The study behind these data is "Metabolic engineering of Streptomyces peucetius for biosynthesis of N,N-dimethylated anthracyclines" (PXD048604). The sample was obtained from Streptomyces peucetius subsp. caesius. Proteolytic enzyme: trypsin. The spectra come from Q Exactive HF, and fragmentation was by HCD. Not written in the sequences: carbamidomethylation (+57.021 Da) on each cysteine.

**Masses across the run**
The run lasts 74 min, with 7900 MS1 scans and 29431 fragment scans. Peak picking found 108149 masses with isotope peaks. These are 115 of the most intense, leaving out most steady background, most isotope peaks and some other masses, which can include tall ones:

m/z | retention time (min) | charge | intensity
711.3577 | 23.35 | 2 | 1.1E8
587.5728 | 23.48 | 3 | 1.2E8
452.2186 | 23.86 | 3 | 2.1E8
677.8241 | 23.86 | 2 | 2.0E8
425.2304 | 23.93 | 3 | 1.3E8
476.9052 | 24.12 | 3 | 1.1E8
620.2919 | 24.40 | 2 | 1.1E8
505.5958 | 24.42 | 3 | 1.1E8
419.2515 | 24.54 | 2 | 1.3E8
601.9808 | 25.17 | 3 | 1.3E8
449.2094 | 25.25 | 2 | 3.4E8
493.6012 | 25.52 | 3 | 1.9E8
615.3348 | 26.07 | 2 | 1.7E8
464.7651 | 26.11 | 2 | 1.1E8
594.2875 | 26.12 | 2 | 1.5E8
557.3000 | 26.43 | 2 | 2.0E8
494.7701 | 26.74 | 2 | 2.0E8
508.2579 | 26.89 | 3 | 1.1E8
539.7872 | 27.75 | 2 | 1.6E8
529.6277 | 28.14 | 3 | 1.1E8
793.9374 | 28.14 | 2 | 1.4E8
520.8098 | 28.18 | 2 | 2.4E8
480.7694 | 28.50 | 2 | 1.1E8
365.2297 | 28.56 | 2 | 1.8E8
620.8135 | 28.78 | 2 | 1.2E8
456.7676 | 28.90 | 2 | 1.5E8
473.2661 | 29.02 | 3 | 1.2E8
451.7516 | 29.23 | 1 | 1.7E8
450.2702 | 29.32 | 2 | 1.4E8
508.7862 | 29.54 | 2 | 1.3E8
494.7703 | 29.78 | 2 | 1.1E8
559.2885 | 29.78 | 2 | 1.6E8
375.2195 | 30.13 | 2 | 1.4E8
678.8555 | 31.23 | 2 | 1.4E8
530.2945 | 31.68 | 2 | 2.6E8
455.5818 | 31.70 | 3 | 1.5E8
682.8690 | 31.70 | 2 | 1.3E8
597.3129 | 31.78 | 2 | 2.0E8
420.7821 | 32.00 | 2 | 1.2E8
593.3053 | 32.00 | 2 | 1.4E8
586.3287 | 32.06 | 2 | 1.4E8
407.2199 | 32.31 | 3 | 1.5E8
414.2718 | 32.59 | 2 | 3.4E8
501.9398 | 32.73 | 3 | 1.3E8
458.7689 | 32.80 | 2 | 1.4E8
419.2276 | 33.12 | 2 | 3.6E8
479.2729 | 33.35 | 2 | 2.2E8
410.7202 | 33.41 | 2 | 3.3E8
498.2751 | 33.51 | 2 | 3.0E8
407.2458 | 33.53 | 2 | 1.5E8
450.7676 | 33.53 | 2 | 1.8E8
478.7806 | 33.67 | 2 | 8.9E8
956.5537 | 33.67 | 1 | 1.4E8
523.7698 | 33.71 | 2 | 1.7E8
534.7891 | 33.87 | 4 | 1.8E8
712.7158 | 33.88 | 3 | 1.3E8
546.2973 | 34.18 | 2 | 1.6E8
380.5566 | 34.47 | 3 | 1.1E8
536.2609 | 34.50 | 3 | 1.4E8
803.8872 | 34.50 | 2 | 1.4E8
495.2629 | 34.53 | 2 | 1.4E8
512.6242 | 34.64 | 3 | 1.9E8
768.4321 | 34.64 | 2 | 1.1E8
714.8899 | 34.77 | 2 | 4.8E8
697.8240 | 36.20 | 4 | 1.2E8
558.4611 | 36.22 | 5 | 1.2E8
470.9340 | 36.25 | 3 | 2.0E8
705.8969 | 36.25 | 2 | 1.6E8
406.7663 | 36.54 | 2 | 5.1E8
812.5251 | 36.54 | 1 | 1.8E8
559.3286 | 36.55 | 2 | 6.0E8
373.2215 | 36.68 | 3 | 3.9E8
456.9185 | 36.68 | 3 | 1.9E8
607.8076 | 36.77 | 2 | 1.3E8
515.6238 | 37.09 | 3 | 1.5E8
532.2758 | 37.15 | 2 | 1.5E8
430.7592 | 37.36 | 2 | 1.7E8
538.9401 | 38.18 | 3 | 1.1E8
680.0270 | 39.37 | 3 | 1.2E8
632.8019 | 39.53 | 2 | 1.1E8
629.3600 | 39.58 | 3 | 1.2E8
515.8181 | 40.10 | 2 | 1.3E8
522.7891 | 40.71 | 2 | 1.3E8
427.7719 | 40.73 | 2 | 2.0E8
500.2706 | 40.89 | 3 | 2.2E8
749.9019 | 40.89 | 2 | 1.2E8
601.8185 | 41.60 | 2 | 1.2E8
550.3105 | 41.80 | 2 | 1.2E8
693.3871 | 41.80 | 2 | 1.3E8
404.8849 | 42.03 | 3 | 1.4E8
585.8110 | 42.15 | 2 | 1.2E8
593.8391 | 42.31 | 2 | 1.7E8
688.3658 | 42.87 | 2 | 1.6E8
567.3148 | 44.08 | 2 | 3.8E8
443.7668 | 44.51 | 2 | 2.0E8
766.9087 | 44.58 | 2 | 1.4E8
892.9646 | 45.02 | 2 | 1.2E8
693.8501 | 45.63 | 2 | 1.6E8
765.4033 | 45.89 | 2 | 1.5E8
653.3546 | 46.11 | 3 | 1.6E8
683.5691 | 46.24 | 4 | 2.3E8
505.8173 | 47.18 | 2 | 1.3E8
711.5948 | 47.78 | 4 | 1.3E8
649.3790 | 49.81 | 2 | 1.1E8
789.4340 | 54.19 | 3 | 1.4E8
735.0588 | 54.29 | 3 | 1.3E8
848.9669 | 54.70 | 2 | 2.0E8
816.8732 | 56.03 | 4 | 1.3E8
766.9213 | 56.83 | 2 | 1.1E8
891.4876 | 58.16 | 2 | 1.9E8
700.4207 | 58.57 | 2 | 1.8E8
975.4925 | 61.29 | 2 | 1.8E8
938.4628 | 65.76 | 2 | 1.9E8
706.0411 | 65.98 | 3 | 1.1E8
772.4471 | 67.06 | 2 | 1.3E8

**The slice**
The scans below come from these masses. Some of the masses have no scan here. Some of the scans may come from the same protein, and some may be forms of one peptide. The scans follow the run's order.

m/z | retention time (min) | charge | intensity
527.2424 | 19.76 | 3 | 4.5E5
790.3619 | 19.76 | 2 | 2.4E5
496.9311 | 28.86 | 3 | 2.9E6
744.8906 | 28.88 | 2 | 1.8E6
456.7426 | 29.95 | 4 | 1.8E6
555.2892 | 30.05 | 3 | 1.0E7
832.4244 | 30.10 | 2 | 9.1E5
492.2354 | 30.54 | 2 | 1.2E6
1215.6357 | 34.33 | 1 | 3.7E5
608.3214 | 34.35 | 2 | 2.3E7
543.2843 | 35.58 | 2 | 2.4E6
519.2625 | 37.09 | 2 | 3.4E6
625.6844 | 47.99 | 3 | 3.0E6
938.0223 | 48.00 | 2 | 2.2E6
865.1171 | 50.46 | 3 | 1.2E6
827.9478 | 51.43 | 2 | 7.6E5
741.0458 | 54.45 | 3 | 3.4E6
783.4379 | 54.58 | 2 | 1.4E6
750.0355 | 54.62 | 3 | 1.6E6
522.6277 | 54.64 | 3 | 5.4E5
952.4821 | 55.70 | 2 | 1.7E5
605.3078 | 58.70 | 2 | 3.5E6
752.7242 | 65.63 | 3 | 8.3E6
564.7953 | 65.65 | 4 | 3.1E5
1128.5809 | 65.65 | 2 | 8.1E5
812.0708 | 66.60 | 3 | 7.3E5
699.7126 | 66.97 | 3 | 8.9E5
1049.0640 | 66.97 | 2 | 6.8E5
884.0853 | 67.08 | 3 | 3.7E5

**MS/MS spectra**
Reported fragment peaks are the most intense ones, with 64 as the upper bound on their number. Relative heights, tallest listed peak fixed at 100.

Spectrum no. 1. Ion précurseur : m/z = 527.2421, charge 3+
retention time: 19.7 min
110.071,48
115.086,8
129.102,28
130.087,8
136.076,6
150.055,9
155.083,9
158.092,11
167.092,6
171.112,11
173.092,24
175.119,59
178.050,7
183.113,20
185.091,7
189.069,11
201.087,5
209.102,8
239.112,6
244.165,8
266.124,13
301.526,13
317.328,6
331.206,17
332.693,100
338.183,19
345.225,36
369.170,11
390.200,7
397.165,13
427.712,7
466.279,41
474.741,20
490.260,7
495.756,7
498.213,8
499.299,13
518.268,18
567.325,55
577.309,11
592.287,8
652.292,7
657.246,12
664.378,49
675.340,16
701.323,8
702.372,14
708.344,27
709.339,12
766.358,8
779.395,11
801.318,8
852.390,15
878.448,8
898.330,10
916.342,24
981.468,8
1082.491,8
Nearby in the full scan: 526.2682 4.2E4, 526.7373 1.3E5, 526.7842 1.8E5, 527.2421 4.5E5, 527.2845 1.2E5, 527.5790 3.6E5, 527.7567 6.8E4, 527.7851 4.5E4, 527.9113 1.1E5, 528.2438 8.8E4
Labelled peaks: y1 (175.119) | y2 (338.183) | y3 (466.279) | y4 (567.325) | y5 (664.378) | y5++ (332.693) | y6 (779.395) | y6++ (390.200) | y8 (981.468) | y10++ (592.287) | b2 (189.069) | b4 (397.165) | b5 (498.213) | b8 (801.318) | b9 (916.342) | y1-NH3 (158.092) | y11-NH3++ (652.292) | b9-H2O (898.330) | a4 (369.170) | internal-AH (209.102) | internal-HT (239.112) | internal-GAH (266.124) | imm(H) (110.071) | imm(Y) (136.076)
Top hit: MGAHTTSDDPTKYR - fairly high

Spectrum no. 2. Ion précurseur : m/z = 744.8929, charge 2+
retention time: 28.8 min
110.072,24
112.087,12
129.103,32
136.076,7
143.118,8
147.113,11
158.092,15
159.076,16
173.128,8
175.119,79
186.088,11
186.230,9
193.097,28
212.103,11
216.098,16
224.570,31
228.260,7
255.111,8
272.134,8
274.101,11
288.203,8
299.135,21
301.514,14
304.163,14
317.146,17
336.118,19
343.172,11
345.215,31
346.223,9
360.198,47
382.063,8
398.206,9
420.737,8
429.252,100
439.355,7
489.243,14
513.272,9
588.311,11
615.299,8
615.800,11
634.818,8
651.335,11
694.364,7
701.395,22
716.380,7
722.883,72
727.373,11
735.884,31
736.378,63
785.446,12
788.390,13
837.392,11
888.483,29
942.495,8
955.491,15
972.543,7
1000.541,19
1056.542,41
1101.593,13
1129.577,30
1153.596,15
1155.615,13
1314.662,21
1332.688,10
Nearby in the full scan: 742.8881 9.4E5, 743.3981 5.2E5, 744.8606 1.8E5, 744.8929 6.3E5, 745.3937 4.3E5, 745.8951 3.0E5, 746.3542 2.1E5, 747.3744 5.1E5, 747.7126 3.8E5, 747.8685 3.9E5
Labelled peaks: y1 (175.119) | y3 (360.198) | y4 (489.243) | y5 (588.311) | y6 (701.395) | y7++ (429.252) | y13++ (694.364) | b2 (159.076) | b3 (216.098) | b4 (317.146) | b8 (788.390) | b10 (1000.541) | b11 (1129.577) | b13 (1314.662) | y1-NH3 (158.092) | y2-NH3 (272.134) | y3-NH3 (343.172) | y7-NH3++ (420.737) | y8-NH3 (955.491) | y9-NH3 (1056.542) | y10-NH3 (1155.615) | b4-H2O (299.135) | b5-H2O (398.206) | a10 (972.543) | a11 (1101.593) | parent-H2O++ (735.884) | parent-NH3++ (736.378) | internal-AN (186.088) | imm(R-NH3) (112.087)
Top hit: TGGTVTDRLVEANR - high

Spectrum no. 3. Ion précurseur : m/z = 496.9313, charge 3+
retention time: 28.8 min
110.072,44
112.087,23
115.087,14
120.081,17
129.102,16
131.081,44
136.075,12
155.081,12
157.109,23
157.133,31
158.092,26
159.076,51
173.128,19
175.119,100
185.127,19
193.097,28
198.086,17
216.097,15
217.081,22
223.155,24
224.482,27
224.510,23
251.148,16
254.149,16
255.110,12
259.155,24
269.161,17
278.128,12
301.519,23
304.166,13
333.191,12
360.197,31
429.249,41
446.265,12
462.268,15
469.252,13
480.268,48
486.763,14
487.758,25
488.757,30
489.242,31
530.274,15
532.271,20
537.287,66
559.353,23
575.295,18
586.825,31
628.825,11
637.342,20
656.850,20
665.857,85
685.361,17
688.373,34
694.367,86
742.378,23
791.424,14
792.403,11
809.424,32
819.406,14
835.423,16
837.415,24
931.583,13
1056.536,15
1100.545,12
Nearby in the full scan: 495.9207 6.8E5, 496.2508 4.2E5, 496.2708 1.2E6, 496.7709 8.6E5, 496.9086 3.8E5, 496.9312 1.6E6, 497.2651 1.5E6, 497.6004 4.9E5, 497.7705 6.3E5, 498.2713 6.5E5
Same neutral mass as scan 2, in a different charge state and at about the same time. Recurring here: that scan's b2, b3, y1, y3, y4, y7++ and y13++.
Labelled peaks: y1 (175.119) | y3 (360.197) | y4 (489.242) | y7++ (429.249) | y8++ (486.763) | y9++ (537.287) | y10++ (586.825) | y11++ (637.342) | y12++ (665.857) | y13++ (694.367) | b2 (159.076) | b3 (216.097) | y1-H2O (157.109) | y1-NH3 (158.092) | y9-NH3 (1056.536) | y11-NH3++ (628.825) | y12-H2O++ (656.850) | y13-H2O++ (685.361) | b3-H2O (198.086) | a2 (131.081) | internal-TD (217.081) | imm(R-NH3) (112.087)
Top hit: TGGTVTDRLVEANR - high

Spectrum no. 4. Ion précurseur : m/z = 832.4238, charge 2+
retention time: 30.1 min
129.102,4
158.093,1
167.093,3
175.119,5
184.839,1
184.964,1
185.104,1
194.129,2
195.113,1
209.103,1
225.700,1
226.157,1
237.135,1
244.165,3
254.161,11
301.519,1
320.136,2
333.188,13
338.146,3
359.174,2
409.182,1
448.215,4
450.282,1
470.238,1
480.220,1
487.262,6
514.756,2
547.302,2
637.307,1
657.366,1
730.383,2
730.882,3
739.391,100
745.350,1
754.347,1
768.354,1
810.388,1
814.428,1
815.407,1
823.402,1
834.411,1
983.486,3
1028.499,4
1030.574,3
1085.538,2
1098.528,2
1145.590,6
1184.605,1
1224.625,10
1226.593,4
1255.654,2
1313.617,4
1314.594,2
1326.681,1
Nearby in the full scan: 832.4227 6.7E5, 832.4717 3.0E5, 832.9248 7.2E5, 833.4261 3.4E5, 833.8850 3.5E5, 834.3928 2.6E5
Labelled peaks: y1 (175.119) | y3 (333.188) | y4 (448.215) | y8 (834.411) | y10 (1028.499) | y10++ (514.756) | y12 (1224.625) | y14++ (739.391) | b10 (1030.574) | y1-NH3 (158.093) | y8-NH3++ (409.182) | y14-H2O++ (730.383) | y14-NH3++ (730.882) | internal-PP (195.113) | internal-PR (254.161) | internal-PRPV (450.282)
Top hit: ADPRPVPPISADDTGR - high

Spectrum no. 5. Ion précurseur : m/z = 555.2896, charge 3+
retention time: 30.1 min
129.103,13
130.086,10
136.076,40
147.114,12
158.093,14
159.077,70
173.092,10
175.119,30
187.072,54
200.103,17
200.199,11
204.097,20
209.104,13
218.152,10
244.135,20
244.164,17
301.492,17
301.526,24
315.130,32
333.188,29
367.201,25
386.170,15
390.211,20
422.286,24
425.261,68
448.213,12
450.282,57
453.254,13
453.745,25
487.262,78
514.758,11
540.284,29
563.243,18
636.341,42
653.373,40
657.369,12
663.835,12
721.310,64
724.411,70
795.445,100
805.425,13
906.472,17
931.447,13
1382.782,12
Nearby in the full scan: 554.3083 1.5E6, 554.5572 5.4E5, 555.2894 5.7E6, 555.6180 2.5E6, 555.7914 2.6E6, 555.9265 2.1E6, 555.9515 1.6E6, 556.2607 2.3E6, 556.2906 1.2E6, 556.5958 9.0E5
The same neutral mass as scan 4, at another charge and at about the same time. Recurring here: that scan's y1, y3, y4 and y10++.
Labelled peaks: y1 (175.119) | y3 (333.188) | y4 (448.213) | y5 (563.243) | y7 (721.310) | y9 (931.447) | y10++ (514.758) | b2 (187.072) | b6 (636.341) | b7++ (367.201) | y1-NH3 (158.093) | a2 (159.077) | internal-PRPV (450.282)
Top hit: ADPRPVPPISADDTGR - fairly high

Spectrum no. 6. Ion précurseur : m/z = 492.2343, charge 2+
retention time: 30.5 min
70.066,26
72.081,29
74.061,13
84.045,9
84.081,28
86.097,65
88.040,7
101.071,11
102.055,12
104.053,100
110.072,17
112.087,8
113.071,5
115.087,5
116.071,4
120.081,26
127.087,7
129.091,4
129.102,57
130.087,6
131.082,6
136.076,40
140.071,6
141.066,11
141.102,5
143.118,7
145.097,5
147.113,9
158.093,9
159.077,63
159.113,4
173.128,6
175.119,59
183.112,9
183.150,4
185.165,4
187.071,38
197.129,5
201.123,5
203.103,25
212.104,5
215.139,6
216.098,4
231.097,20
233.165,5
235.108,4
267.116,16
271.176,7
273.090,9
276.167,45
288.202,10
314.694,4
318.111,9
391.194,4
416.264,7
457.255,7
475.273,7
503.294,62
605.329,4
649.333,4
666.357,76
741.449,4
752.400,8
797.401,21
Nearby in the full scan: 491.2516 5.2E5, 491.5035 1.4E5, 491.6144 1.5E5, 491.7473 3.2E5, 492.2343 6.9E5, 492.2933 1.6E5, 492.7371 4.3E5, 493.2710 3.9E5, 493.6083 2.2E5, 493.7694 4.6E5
Labelled peaks: y1 (175.119) | y2 (288.202) | y3 (416.264) | y4 (503.294) | y5 (666.357) | y6 (797.401) | b2 (187.071) | b3 (318.111) | y1-NH3 (158.093) | y2-NH3 (271.176) | y5-NH3 (649.333) | a1 (88.040) | a2 (159.077) | internal-SQ (216.098) | imm(Q-NH3) (84.045) | imm(L/I) (86.097) | imm(Q) (101.071) | imm(M) (104.053) | imm(R-NH3) (112.087) | imm(Y) (136.076)
Top hit: DAMYSQLR - high

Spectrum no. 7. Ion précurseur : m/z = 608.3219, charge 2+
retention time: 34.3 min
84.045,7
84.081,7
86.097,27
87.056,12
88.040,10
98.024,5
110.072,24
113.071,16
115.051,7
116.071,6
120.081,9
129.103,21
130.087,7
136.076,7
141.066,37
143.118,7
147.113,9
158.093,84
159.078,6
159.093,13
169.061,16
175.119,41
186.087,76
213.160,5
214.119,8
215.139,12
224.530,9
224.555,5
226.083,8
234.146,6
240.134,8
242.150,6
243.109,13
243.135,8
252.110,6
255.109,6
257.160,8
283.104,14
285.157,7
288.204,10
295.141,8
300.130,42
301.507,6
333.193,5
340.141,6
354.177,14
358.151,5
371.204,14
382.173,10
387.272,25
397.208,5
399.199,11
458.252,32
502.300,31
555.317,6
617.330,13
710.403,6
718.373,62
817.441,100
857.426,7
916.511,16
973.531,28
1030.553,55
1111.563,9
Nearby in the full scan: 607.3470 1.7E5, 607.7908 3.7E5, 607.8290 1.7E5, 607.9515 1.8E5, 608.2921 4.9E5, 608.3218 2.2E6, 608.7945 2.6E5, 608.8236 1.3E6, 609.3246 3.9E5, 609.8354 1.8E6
Labelled peaks: y1 (175.119) | y2 (288.204) | y3 (387.272) | y4 (502.300) | y5 (617.330) | y6 (718.373) | y7 (817.441) | y8 (916.511) | y9 (973.531) | y10 (1030.553) | b2 (186.087) | b3 (243.109) | b4 (300.130) | b5 (399.199) | b2-NH3 (169.061) | b3-NH3 (226.083) | b4-NH3 (283.104) | b5-NH3 (382.173) | a1 (87.056) | a2 (158.093) | a5 (371.204) | internal-GG (115.051) | internal-VI (213.160) | internal-GGV (214.119) | internal-AGGV (285.157) | imm(L/I) (86.097) | imm(D) (88.040)
Top hit: NAGGVVTDDVIR - high

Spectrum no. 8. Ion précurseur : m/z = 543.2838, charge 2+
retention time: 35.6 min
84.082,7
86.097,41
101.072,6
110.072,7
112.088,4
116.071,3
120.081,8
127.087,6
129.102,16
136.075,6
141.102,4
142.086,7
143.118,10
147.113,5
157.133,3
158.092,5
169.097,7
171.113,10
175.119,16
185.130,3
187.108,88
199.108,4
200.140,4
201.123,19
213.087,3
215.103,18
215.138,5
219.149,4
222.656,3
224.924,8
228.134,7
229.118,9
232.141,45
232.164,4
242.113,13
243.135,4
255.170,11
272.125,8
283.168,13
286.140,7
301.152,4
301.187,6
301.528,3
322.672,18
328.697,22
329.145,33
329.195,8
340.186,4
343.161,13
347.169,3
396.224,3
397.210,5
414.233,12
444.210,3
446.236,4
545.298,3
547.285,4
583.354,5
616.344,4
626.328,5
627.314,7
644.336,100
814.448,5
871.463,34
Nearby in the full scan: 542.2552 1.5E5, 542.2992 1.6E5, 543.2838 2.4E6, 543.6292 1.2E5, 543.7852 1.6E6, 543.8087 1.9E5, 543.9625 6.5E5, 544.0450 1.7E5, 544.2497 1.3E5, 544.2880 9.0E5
Labelled peaks: y1 (175.119) | y2 (232.141) | y3 (347.169) | y4 (446.236) | y5 (547.285) | y6 (644.336) | y6++ (322.672) | y8 (814.448) | y9 (871.463) | b2 (215.103) | b3 (272.125) | b4 (329.145) | y1-NH3 (158.092) | y6-H2O (626.328) | y6-NH3 (627.314) | a2 (187.108) | a4 (301.152) | internal-GL-CO (143.118) | internal-GL (171.113) | internal-PT (199.108) | internal-TV (201.123) | internal-GGL (228.134) | imm(L/I) (86.097) | imm(R-NH3) (112.088)
Top hit: DVGGLPTVDGR - high

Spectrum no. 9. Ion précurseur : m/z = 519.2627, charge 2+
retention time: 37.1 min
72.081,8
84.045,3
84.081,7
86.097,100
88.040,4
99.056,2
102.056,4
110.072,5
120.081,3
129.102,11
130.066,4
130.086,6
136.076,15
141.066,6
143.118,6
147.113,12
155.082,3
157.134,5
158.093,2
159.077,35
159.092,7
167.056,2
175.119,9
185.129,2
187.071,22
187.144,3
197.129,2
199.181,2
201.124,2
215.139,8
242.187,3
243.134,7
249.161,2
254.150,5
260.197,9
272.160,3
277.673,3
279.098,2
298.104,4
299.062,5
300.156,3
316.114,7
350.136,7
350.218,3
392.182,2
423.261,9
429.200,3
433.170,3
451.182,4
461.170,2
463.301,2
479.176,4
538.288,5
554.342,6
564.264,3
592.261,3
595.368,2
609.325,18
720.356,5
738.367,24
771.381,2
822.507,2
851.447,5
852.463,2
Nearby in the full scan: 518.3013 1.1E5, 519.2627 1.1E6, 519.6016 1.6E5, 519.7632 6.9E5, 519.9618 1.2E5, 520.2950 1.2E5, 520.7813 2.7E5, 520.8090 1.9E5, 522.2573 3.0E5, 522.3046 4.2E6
Labelled peaks: y1 (147.113) | y2 (260.197) | y3 (423.261) | y4 (538.288) | y5 (609.325) | y6 (738.367) | y7 (851.447) | b2 (187.071) | b3 (300.156) | b4 (429.200) | y1-H2O (129.102) | y1-NH3 (130.086) | y2-H2O (242.187) | y6-H2O (720.356) | a1 (88.040) | a2 (159.077) | a3 (272.160) | internal-AI-CO (157.134) | internal-AI (185.129) | internal-IE-CO (215.139) | internal-IE (243.134) | internal-DY (279.098) | internal-EAD-H2O (298.104) | internal-EAD (316.114) | internal-ADY (350.136) | internal-DYL (392.182) | internal-EADY (479.176) | imm(E-H2O) (84.045) | imm(K-NH3) (84.081) | imm(L/I) (86.097) | imm(E) (102.056) | imm(Y) (136.076)
Top hit: DAIEADYLK - high

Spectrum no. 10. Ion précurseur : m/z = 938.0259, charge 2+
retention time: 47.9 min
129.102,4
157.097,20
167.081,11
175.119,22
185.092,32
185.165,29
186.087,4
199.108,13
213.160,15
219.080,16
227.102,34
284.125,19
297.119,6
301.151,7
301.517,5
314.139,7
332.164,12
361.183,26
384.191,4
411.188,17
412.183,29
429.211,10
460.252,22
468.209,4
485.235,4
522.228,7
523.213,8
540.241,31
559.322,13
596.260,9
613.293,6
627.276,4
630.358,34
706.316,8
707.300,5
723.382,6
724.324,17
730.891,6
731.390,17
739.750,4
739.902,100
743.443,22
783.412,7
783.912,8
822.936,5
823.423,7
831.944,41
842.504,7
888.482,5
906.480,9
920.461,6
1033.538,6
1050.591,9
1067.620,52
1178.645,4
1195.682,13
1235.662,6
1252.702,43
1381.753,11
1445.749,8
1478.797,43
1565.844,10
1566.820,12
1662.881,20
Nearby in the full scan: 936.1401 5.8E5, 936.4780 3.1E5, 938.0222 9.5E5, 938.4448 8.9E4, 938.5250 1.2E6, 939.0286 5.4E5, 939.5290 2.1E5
Labelled peaks: y1 (175.119) | y3 (361.183) | y4 (460.252) | y5 (559.322) | y6 (630.358) | y7 (743.443) | y8 (842.504) | y10 (1067.620) | y11 (1195.682) | y12 (1252.702) | y13 (1381.753) | y14 (1478.797) | y14++ (739.902) | y15 (1565.844) | y15++ (783.412) | y16 (1662.881) | y16++ (831.944) | y17++ (888.482) | b2 (213.160) | b10 (1033.538) | y10-NH3 (1050.591) | y11-NH3 (1178.645) | y14-H2O++ (730.891) | y14-NH3++ (731.390) | y16-H2O++ (822.936) | a2 (185.165) | internal-VG-CO (129.102) | internal-VG (157.097) | internal-PS-H2O (167.081) | internal-PS (185.092) | internal-GQ (186.087) | internal-PE-CO (199.108) | internal-PE (227.102) | internal-PEG (284.125) | internal-PSPE (411.188) | internal-PEGQ (412.183) | internal-PSPEG (468.209) | internal-PEGQQ (540.241) | y15++ 13C (783.912)
Top hit: VLPSPEGQQPVIAVVGER - high

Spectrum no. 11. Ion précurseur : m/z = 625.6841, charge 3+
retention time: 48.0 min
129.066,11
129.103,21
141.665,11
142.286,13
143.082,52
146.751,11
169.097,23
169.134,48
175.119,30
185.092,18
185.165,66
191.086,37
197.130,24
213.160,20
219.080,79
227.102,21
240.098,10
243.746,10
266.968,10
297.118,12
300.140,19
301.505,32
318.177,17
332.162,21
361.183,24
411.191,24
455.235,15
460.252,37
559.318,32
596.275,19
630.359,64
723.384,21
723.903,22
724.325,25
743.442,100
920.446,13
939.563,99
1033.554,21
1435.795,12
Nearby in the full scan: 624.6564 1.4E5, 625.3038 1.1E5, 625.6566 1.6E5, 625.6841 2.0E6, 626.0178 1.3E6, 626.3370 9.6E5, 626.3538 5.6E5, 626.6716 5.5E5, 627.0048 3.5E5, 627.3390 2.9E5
Same neutral mass as scan 10, at another charge and at about the same time. The peaks in common include that scan's b2, y1, y3, y4, y5, y6 and y7.
Labelled peaks: y1 (175.119) | y3 (361.183) | y4 (460.252) | y5 (559.318) | y6 (630.359) | y7 (743.442) | y9 (939.563) | b2 (213.160) | a2 (185.165) | internal-PV-CO (169.134) | internal-PS (185.092) | internal-PV (197.130) | internal-PE (227.102) | internal-PSPE (411.191)
Top hit: VLPSPEGQQPVIAVVGER - fairly high

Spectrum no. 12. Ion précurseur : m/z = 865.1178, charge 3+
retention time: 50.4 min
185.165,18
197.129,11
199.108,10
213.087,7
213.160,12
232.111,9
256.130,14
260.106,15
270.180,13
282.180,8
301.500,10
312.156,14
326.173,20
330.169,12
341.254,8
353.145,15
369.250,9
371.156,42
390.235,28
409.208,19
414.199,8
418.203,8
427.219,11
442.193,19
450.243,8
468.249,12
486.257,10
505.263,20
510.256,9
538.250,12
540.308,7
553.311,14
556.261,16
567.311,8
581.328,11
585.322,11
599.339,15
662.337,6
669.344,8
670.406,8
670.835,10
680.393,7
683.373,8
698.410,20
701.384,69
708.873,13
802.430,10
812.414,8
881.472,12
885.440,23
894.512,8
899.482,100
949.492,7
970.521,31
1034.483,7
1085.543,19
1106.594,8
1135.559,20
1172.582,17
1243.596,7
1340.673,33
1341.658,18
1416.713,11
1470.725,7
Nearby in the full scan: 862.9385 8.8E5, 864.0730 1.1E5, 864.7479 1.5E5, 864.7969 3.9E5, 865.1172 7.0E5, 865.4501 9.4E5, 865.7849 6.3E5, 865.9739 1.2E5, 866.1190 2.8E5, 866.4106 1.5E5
Labelled peaks: y4 (390.235) | y5 (505.263) | y7 (701.384) | y8 (802.430) | y9 (899.482) | y9++ (450.243) | y10 (970.521) | y11 (1085.543) | y12 (1172.582) | y13 (1243.596) | y14 (1340.673) | y14++ (670.835) | b2 (213.160) | b3 (270.180) | b4 (369.250) | b6 (585.322) | b7 (698.410) | y7-H2O (683.373) | y9-H2O (881.472) | y14-NH3++ (662.337) | b6-H2O (567.311) | b7-H2O (680.393) | b11-H2O (1106.594) | a2 (185.165) | a4 (341.254) | internal-PV (197.129) | internal-PT (199.108) | internal-PAS (256.130) | internal-PVD (312.156) | internal-PVE (326.173) | internal-SEL (330.169) | internal-PASD (371.156) | internal-SELP (427.219) | internal-PASDA (442.193) | internal-PTPVD (510.256) | internal-PVETE (556.261)
Top hit: LVGVSELPVETEPASDAPTPVDGSVK - high

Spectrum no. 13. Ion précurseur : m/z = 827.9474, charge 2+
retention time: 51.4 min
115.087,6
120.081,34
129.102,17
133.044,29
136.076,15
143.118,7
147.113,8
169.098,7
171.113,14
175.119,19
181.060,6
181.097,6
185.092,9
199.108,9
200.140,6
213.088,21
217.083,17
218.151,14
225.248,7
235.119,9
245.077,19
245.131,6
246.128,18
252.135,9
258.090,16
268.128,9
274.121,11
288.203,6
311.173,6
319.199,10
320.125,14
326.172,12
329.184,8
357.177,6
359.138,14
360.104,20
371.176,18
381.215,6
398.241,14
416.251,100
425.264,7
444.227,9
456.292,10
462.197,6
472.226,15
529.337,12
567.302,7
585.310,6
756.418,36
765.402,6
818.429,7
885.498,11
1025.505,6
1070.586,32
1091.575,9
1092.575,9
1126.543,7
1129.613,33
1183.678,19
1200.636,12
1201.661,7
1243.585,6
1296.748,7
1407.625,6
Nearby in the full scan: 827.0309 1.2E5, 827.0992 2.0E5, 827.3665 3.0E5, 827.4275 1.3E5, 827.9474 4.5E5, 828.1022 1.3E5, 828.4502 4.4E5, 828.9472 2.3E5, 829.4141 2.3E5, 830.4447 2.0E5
Labelled peaks: y1 (147.113) | y2 (218.151) | y3 (319.199) | y4 (416.251) | y5 (529.337) | y8 (885.498) | y10 (1070.586) | y11 (1183.678) | y12 (1296.748) | b2 (199.108) | b3 (359.138) | b4 (472.226) | b5 (585.310) | b10 (1126.543) | y1-H2O (129.102) | y2-H2O (200.140) | y4-H2O (398.241) | b2-H2O (181.097) | b5-H2O (567.302) | a2 (171.113) | a4 (444.227) | internal-ENL (357.177) | internal-PCL (371.176) | imm(C(cam)) (133.044)
Top hit: TPCLLGQENLLPTAK - high

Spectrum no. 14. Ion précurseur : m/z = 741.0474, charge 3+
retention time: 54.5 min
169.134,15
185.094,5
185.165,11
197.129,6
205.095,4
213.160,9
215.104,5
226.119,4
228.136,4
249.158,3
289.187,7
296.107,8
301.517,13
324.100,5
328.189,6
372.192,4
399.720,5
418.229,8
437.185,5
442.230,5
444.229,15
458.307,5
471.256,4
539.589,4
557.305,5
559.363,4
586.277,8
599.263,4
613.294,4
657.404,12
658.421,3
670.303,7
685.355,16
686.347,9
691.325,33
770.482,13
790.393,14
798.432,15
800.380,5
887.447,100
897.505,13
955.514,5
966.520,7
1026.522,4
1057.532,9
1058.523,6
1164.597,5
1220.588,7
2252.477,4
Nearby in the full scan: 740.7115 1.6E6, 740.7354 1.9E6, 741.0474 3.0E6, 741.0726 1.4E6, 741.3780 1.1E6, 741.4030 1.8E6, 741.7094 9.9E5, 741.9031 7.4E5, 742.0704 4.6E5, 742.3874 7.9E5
Labelled peaks: y3 (289.187) | y4 (418.229) | y7 (691.325) | y8 (790.393) | y9 (887.447) | y9++ (444.229) | b3 (372.192) | b4 (471.256) | b5 (586.277) | b6 (685.355) | b7 (798.432) | b7++ (399.720) | b8 (897.505) | b9 (1057.532) | b10 (1220.588) | b2-H2O (226.119) | internal-PV-CO (169.134) | internal-VL-CO (185.165) | internal-PV (197.129) | internal-VL (213.160) | internal-VD (215.104) | internal-QV (228.136) | internal-CY-CO (296.107) | internal-CY (324.100) | internal-DVL (328.189) | internal-CYL (437.185) | internal-QVDV (442.230) | internal-PVGSEE (599.263)
Top hit: DKQVDVLVCYLPVGSEEAAK picked at isotope +1 - high

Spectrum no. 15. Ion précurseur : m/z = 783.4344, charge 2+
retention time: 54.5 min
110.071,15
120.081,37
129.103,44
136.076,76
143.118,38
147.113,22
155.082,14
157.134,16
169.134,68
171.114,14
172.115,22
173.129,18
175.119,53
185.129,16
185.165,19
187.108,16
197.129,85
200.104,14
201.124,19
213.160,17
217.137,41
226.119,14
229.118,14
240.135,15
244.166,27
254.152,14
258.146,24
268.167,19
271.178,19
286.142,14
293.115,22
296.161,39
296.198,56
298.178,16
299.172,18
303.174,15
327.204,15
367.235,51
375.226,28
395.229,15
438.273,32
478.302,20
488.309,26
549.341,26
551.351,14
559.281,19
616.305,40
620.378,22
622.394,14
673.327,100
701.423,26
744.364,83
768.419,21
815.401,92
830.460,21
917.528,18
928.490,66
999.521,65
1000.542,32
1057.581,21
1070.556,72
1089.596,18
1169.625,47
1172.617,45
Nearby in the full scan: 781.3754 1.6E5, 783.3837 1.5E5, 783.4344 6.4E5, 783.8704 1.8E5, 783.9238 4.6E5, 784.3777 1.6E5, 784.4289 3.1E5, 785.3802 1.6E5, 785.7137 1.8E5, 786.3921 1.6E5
Labelled peaks: y1 (175.119) | y5 (559.281) | y6 (616.305) | y7 (673.327) | y8 (744.364) | y9 (815.401) | y10 (928.490) | y11 (999.521) | y12 (1070.556) | y13 (1169.625) | b2 (201.124) | b3 (298.178) | b5-H2O (478.302) | b6-H2O (549.341) | b7-H2O (620.378) | a2 (173.129) | internal-AAG (200.104) | internal-GPA (226.119) | internal-PVV (296.198) | internal-AALA (327.204) | internal-PVVA (367.235) | internal-PVVAA (438.273)
Top hit: SLPVVAALAAGGPASER - high

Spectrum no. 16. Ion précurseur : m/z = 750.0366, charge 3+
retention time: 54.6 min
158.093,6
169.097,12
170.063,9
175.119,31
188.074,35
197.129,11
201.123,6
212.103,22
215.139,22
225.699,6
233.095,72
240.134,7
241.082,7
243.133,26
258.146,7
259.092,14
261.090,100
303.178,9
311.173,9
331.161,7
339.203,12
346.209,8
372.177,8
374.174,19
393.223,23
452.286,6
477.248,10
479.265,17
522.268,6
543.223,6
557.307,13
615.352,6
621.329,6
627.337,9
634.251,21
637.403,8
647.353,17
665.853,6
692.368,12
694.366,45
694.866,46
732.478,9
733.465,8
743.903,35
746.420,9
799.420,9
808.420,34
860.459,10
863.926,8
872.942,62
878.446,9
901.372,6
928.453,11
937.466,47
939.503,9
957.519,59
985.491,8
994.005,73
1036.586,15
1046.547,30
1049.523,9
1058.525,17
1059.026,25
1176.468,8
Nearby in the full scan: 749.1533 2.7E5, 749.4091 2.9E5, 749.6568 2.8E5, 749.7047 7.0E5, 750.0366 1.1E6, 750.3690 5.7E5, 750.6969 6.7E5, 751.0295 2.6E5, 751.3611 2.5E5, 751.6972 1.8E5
Labelled peaks: y1 (175.119) | y3 (393.223) | y4 (522.268) | y5 (621.329) | y5++ (311.173) | y6 (692.368) | y7 (878.446) | y9 (1046.547) | y11++ (665.853) | y12++ (694.366) | y13++ (743.903) | y14++ (808.420) | y15++ (872.942) | y16++ (937.466) | y17++ (994.005) | y18++ (1058.525) | b2 (261.090) | b3 (374.174) | y1-NH3 (158.093) | y14-H2O++ (799.420) | y15-H2O++ (863.926) | y16-H2O++ (928.453) | y17-NH3++ (985.491) | y18-H2O++ (1049.523) | a2 (233.095) | internal-PA (169.097) | internal-EL-CO (215.139) | internal-EE-H2O (241.082) | internal-EL (243.133) | internal-EE (259.092) | internal-ELE (372.177) | y12++ 13C (694.866) | y18++ 13C (1059.026)
Top hit: MELEEEVGQRPAWAVEAFR picked at isotope +1 - high

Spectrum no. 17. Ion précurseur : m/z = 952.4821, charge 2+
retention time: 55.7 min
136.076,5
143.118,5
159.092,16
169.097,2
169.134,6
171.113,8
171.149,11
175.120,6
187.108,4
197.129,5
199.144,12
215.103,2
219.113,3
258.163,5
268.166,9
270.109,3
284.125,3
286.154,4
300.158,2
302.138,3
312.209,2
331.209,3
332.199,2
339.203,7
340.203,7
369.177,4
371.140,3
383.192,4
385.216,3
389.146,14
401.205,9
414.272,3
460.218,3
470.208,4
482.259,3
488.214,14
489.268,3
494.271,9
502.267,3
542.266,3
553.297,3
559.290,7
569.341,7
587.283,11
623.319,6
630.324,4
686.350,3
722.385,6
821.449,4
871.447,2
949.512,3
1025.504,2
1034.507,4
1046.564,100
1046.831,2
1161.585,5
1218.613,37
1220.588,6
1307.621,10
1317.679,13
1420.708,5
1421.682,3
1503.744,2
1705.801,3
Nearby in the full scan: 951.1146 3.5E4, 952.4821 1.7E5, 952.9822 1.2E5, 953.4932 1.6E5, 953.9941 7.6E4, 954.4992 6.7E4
Labelled peaks: -
Top hit: no peptide assigned

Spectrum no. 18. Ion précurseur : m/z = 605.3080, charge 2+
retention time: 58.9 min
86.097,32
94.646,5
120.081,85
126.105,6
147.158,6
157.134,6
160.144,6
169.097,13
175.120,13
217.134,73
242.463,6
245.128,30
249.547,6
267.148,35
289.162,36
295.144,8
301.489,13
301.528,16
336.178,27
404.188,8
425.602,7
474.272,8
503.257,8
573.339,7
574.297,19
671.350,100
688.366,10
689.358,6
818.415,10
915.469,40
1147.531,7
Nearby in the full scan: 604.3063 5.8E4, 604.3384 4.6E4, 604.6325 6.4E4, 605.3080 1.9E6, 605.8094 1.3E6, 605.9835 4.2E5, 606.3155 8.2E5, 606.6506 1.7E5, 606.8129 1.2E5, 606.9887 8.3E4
Labelled peaks: y1 (175.120) | y3 (289.162) | y4 (404.188) | y5 (503.257) | y6 (574.297) | y7 (671.350) | y7++ (336.178) | y8 (818.415) | y9 (915.469) | b2 (295.144) | a2 (267.148) | internal-PA (169.097) | internal-FP-CO (217.134) | internal-FP (245.128) | imm(F) (120.081)
Top hit: FFPFPAVDGGR - high

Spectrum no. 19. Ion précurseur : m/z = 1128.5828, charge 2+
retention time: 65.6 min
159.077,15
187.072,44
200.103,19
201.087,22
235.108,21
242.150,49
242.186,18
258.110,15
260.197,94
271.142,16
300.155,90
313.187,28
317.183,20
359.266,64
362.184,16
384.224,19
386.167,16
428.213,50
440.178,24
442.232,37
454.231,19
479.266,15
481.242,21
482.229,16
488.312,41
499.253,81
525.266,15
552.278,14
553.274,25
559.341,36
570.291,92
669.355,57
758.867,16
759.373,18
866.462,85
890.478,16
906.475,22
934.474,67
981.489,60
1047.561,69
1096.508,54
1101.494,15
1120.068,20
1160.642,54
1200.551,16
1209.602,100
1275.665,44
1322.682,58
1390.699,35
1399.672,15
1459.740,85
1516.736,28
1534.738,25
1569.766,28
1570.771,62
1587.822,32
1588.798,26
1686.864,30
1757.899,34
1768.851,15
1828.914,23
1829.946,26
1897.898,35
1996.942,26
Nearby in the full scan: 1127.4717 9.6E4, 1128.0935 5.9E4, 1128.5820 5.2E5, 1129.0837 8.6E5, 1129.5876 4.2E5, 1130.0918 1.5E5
Labelled peaks: y2 (260.197) | y3 (359.266) | y4 (488.312) | y5 (559.341) | y8 (866.462) | y9 (981.489) | y10 (1096.508) | y11 (1209.602) | y12 (1322.682) | y13 (1459.740) | y14 (1587.822) | y15 (1686.864) | y16 (1757.899) | b2 (187.072) | b3 (300.155) | b4 (428.213) | b5 (499.253) | b6 (570.291) | b7 (669.355) | b9 (934.474) | b10 (1047.561) | b11 (1160.642) | b12 (1275.665) | b13 (1390.699) | b15 (1534.738) | b17 (1768.851) | b18 (1897.898) | b19 (1996.942) | y2-H2O (242.186) | y14-NH3 (1570.771) | y17-NH3++ (906.475) | b5-H2O (481.242) | b5-NH3 (482.229) | b6-H2O (552.278) | b15-H2O (1516.736) | b15-H2O++ (758.867) | b15-NH3++ (759.373) | a2 (159.077) | parent-NH3++ (1120.068) | internal-QA (200.103) | internal-AE (201.087) | internal-YA (235.108) | internal-LQ (242.150) | internal-QAA (271.142) | internal-ALQ (313.187) | internal-ALQA (384.224)
Top hit: DALQAAVQHIIDDGSYAEVLK - high

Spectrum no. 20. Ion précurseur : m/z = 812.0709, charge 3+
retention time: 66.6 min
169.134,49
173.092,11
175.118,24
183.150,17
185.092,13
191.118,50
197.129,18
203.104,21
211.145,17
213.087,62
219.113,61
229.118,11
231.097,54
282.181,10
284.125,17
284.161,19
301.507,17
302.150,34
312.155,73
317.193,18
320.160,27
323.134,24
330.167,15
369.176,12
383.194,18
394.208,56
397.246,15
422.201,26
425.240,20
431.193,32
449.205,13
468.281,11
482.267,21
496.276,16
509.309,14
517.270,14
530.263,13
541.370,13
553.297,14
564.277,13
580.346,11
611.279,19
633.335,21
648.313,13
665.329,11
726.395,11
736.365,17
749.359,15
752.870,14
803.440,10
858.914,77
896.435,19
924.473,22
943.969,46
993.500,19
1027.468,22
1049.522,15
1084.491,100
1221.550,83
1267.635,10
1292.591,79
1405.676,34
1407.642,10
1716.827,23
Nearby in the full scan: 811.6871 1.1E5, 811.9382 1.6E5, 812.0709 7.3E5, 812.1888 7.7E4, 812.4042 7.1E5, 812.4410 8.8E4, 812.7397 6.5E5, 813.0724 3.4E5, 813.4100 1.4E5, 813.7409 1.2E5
Labelled peaks: y1 (175.118) | y3 (317.193) | y5 (517.270) | y6 (648.313) | y7 (749.359) | y8 (896.435) | y9 (1027.468) | y10 (1084.491) | y11 (1221.550) | y11++ (611.279) | y12 (1292.591) | y13 (1405.676) | y14++ (752.870) | y16 (1716.827) | y16++ (858.914) | y18++ (943.969) | y19++ (993.500) | b2 (219.113) | b3 (320.160) | b4 (449.205) | y20-NH3++ (1049.522) | b3-H2O (302.150) | b4-H2O (431.193) | b5-H2O (530.263) | a2 (191.118) | internal-AT (173.092) | internal-LP-CO (183.150) | internal-PD-CO (185.092) | internal-TE-CO (203.104) | internal-LP (211.145) | internal-PD (213.087) | internal-EV (229.118) | internal-TE (231.097) | internal-PDV (312.155) | internal-TEV (330.167) | internal-GLPD (383.194) | internal-LPDV (425.240) | internal-PDVIA (496.276) | internal-PDVIAH (633.335)
Top hit: FATEVGLPDVIAHGMFTMAEAAR - high

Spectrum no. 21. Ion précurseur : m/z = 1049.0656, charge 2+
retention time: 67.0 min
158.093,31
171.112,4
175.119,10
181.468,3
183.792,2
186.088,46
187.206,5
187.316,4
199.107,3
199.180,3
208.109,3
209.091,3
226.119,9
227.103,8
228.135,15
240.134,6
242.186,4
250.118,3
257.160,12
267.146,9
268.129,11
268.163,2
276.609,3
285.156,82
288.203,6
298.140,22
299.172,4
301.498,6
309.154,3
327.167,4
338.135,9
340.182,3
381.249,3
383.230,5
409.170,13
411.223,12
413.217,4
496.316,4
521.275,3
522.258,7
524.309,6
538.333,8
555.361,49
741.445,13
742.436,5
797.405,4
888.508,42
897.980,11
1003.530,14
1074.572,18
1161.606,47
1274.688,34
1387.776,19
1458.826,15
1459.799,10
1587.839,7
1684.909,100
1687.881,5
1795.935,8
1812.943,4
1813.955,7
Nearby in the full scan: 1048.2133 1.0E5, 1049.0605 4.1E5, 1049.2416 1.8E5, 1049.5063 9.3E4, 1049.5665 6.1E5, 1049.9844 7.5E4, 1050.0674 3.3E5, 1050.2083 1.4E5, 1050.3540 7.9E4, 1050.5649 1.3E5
Labelled peaks: y1 (175.119) | y2 (288.203) | y5 (555.361) | y6 (741.445) | y7 (888.508) | y8 (1003.530) | y9 (1074.572) | y10 (1161.606) | y11 (1274.688) | y12 (1387.776) | y13 (1458.826) | y14 (1587.839) | y15 (1684.909) | b2 (186.088) | b3 (285.156) | b4 (413.217) | y5-NH3 (538.333) | y16-NH3 (1795.935) | y16-H2O++ (897.980) | b3-H2O (267.146) | b3-NH3 (268.129) | a2 (158.093) | a3 (257.160) | internal-AV (171.112) | internal-PE-CO (199.107) | internal-PE-H2O (209.091) | internal-QP (226.119) | internal-PE (227.103) | internal-VQ (228.135) | internal-PEA (298.140) | internal-AVQ (299.172) | internal-PGLI (381.249) | internal-PEAL (411.223) | internal-PEALL (524.309)
Top hit: NAVQPEALLSADFWPGLIR - high

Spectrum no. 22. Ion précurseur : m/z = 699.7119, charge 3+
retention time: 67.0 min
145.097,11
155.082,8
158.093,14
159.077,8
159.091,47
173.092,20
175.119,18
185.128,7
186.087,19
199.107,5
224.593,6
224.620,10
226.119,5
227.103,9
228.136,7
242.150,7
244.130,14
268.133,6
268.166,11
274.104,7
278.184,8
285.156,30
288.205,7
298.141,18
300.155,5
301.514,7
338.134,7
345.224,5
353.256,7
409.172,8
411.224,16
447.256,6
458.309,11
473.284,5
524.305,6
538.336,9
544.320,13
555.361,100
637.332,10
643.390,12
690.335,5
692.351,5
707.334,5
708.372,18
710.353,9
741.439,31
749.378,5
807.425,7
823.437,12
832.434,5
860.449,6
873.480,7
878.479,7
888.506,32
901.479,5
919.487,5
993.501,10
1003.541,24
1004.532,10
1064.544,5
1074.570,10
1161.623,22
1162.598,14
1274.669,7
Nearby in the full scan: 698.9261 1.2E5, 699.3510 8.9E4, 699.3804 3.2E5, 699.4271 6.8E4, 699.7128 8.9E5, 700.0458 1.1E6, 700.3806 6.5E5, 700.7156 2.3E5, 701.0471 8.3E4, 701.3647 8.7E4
Same neutral mass as scan 21, in a different charge state and at about the same time. The peaks in common include scan 21's y2, y5, y6, y7, y8, y9, y10 and y11.
Labelled peaks: y1 (175.119) | y2 (288.205) | y4 (458.309) | y5 (555.361) | y5++ (278.184) | y6 (741.439) | y7 (888.506) | y8 (1003.541) | y9 (1074.570) | y10 (1161.623) | y11 (1274.669) | b2 (186.087) | b3 (285.156) | b7 (710.353) | b8 (823.437) | y5-NH3 (538.336) | b3-NH3 (268.133) | b9-NH3 (919.487) | a2 (158.093) | internal-PG (155.082) | internal-SA (159.077) | internal-AL (185.128) | internal-PE-CO (199.107) | internal-QP (226.119) | internal-PE (227.103) | internal-VQ (228.136) | internal-PGL (268.166) | internal-SAD (274.104) | internal-PEA (298.141) | internal-PEAL (411.224) | internal-PEALL (524.305) | imm(W) (159.091)
Top hit: NAVQPEALLSADFWPGLIR - high

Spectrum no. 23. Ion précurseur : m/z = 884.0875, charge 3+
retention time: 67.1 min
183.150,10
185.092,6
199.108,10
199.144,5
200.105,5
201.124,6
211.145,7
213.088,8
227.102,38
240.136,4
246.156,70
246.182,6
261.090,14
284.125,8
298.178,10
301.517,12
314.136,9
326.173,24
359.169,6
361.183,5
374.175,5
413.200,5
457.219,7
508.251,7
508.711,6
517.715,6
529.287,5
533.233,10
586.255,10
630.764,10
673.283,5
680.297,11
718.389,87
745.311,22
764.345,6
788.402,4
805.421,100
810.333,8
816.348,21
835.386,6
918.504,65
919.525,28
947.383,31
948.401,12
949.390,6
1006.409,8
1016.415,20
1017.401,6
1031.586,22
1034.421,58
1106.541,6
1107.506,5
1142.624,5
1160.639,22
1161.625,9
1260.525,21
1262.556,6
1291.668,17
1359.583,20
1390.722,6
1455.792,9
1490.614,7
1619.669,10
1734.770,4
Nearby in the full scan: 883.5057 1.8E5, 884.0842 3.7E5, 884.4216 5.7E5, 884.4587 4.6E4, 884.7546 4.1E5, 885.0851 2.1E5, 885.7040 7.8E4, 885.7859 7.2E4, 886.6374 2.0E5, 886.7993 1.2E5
Labelled peaks: y2 (246.156) | y3 (361.183) | y4 (508.251) | y6 (718.389) | y7 (805.421) | y8 (918.504) | y9 (1031.586) | y10 (1160.639) | y11 (1291.668) | b3 (359.169) | b5 (533.233) | b7 (745.311) | b8 (816.348) | b9 (947.383) | b10 (1034.421) | b10++ (517.715) | b12 (1260.525) | b12++ (630.764) | b13 (1359.583) | b13++ (680.297) | b14 (1490.614) | b15 (1619.669) | b15++ (810.333) | y7-NH3 (788.402) | y10-H2O (1142.624) | b10-H2O (1016.415) | b10-NH3 (1017.401) | b10-H2O++ (508.711) | internal-PL-CO (183.150) | internal-SP (185.092) | internal-PE-CO (199.108) | internal-LS (201.124) | internal-PL (211.145) | internal-PD (213.088) | internal-PE (227.102) | internal-ME (261.090) | internal-PDA (284.125) | internal-LSP (298.178) | internal-SPE (314.136) | internal-PEV (326.173) | internal-MEL (374.175) | internal-SPEV (413.200) | internal-PEVME (586.255)
Top hit: RSDSSPDAMSPEVMELLSPLFDAR - high

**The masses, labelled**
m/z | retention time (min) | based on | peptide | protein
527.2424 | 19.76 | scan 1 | MGAHTTSDDPTKYR | -
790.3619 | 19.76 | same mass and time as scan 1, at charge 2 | MGAHTTSDDPTKYR | -
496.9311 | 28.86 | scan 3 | TGGTVTDRLVEANR | carbonic anhydrase (A0ABY6I4G2)
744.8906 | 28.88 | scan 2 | TGGTVTDRLVEANR | carbonic anhydrase (A0ABY6I4G2)
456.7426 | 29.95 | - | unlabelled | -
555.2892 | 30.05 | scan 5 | ADPRPVPPISADDTGR | -
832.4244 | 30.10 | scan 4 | ADPRPVPPISADDTGR | -
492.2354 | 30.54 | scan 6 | DAMYSQLR | -
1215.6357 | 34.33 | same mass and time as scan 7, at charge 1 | NAGGVVTDDVIR | carbonic anhydrase (A0ABY6I4G2)
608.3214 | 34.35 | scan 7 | NAGGVVTDDVIR | carbonic anhydrase (A0ABY6I4G2)
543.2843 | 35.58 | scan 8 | DVGGLPTVDGR | Tyrosine-protein phosphatase (A0ABY6IFI8)
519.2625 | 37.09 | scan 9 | DAIEADYLK | Tyrosine-protein phosphatase (A0ABY6IFI8)
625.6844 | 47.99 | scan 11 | VLPSPEGQQPVIAVVGER | -
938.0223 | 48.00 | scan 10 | VLPSPEGQQPVIAVVGER | -
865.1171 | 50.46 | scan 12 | LVGVSELPVETEPASDAPTPVDGSVK | -
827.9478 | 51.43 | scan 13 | TPCLLGQENLLPTAK | -
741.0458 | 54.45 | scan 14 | DKQVDVLVCYLPVGSEEAAK picked at isotope +1 | -
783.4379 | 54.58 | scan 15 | SLPVVAALAAGGPASER | -
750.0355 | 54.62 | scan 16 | MELEEEVGQRPAWAVEAFR picked at isotope +1 | carbonic anhydrase (A0ABY6I4G2)
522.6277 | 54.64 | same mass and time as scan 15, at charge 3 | SLPVVAALAAGGPASER | -
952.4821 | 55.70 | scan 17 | unlabelled | -
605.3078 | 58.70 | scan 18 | FFPFPAVDGGR | -
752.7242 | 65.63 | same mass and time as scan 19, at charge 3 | DALQAAVQHIIDDGSYAEVLK | -
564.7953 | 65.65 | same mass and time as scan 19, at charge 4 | DALQAAVQHIIDDGSYAEVLK | -
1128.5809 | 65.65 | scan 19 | DALQAAVQHIIDDGSYAEVLK | -
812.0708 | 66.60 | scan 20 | FATEVGLPDVIAHGMFTMAEAAR | MaoC family dehydratase (A0ABY6I9X3)
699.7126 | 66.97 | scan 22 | NAVQPEALLSADFWPGLIR | -
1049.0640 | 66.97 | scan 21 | NAVQPEALLSADFWPGLIR | -
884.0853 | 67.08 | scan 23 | RSDSSPDAMSPEVMELLSPLFDAR | Tyrosine-protein phosphatase (A0ABY6IFI8)

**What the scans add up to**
- Scans 2, 3, 7 and 16: 3 peptides of carbonic anhydrase (OGH68_09140, A0ABY6I4G2). These scans cover residues 15-28, 75-86 and 119-137 of its 181 residues.
- Scans 8, 9 and 23: 3 peptides of Tyrosine-protein phosphatase (OGH68_32885, A0ABY6IFI8). These scans cover residues 23-33, 183-191 and 203-226 of its 270 residues.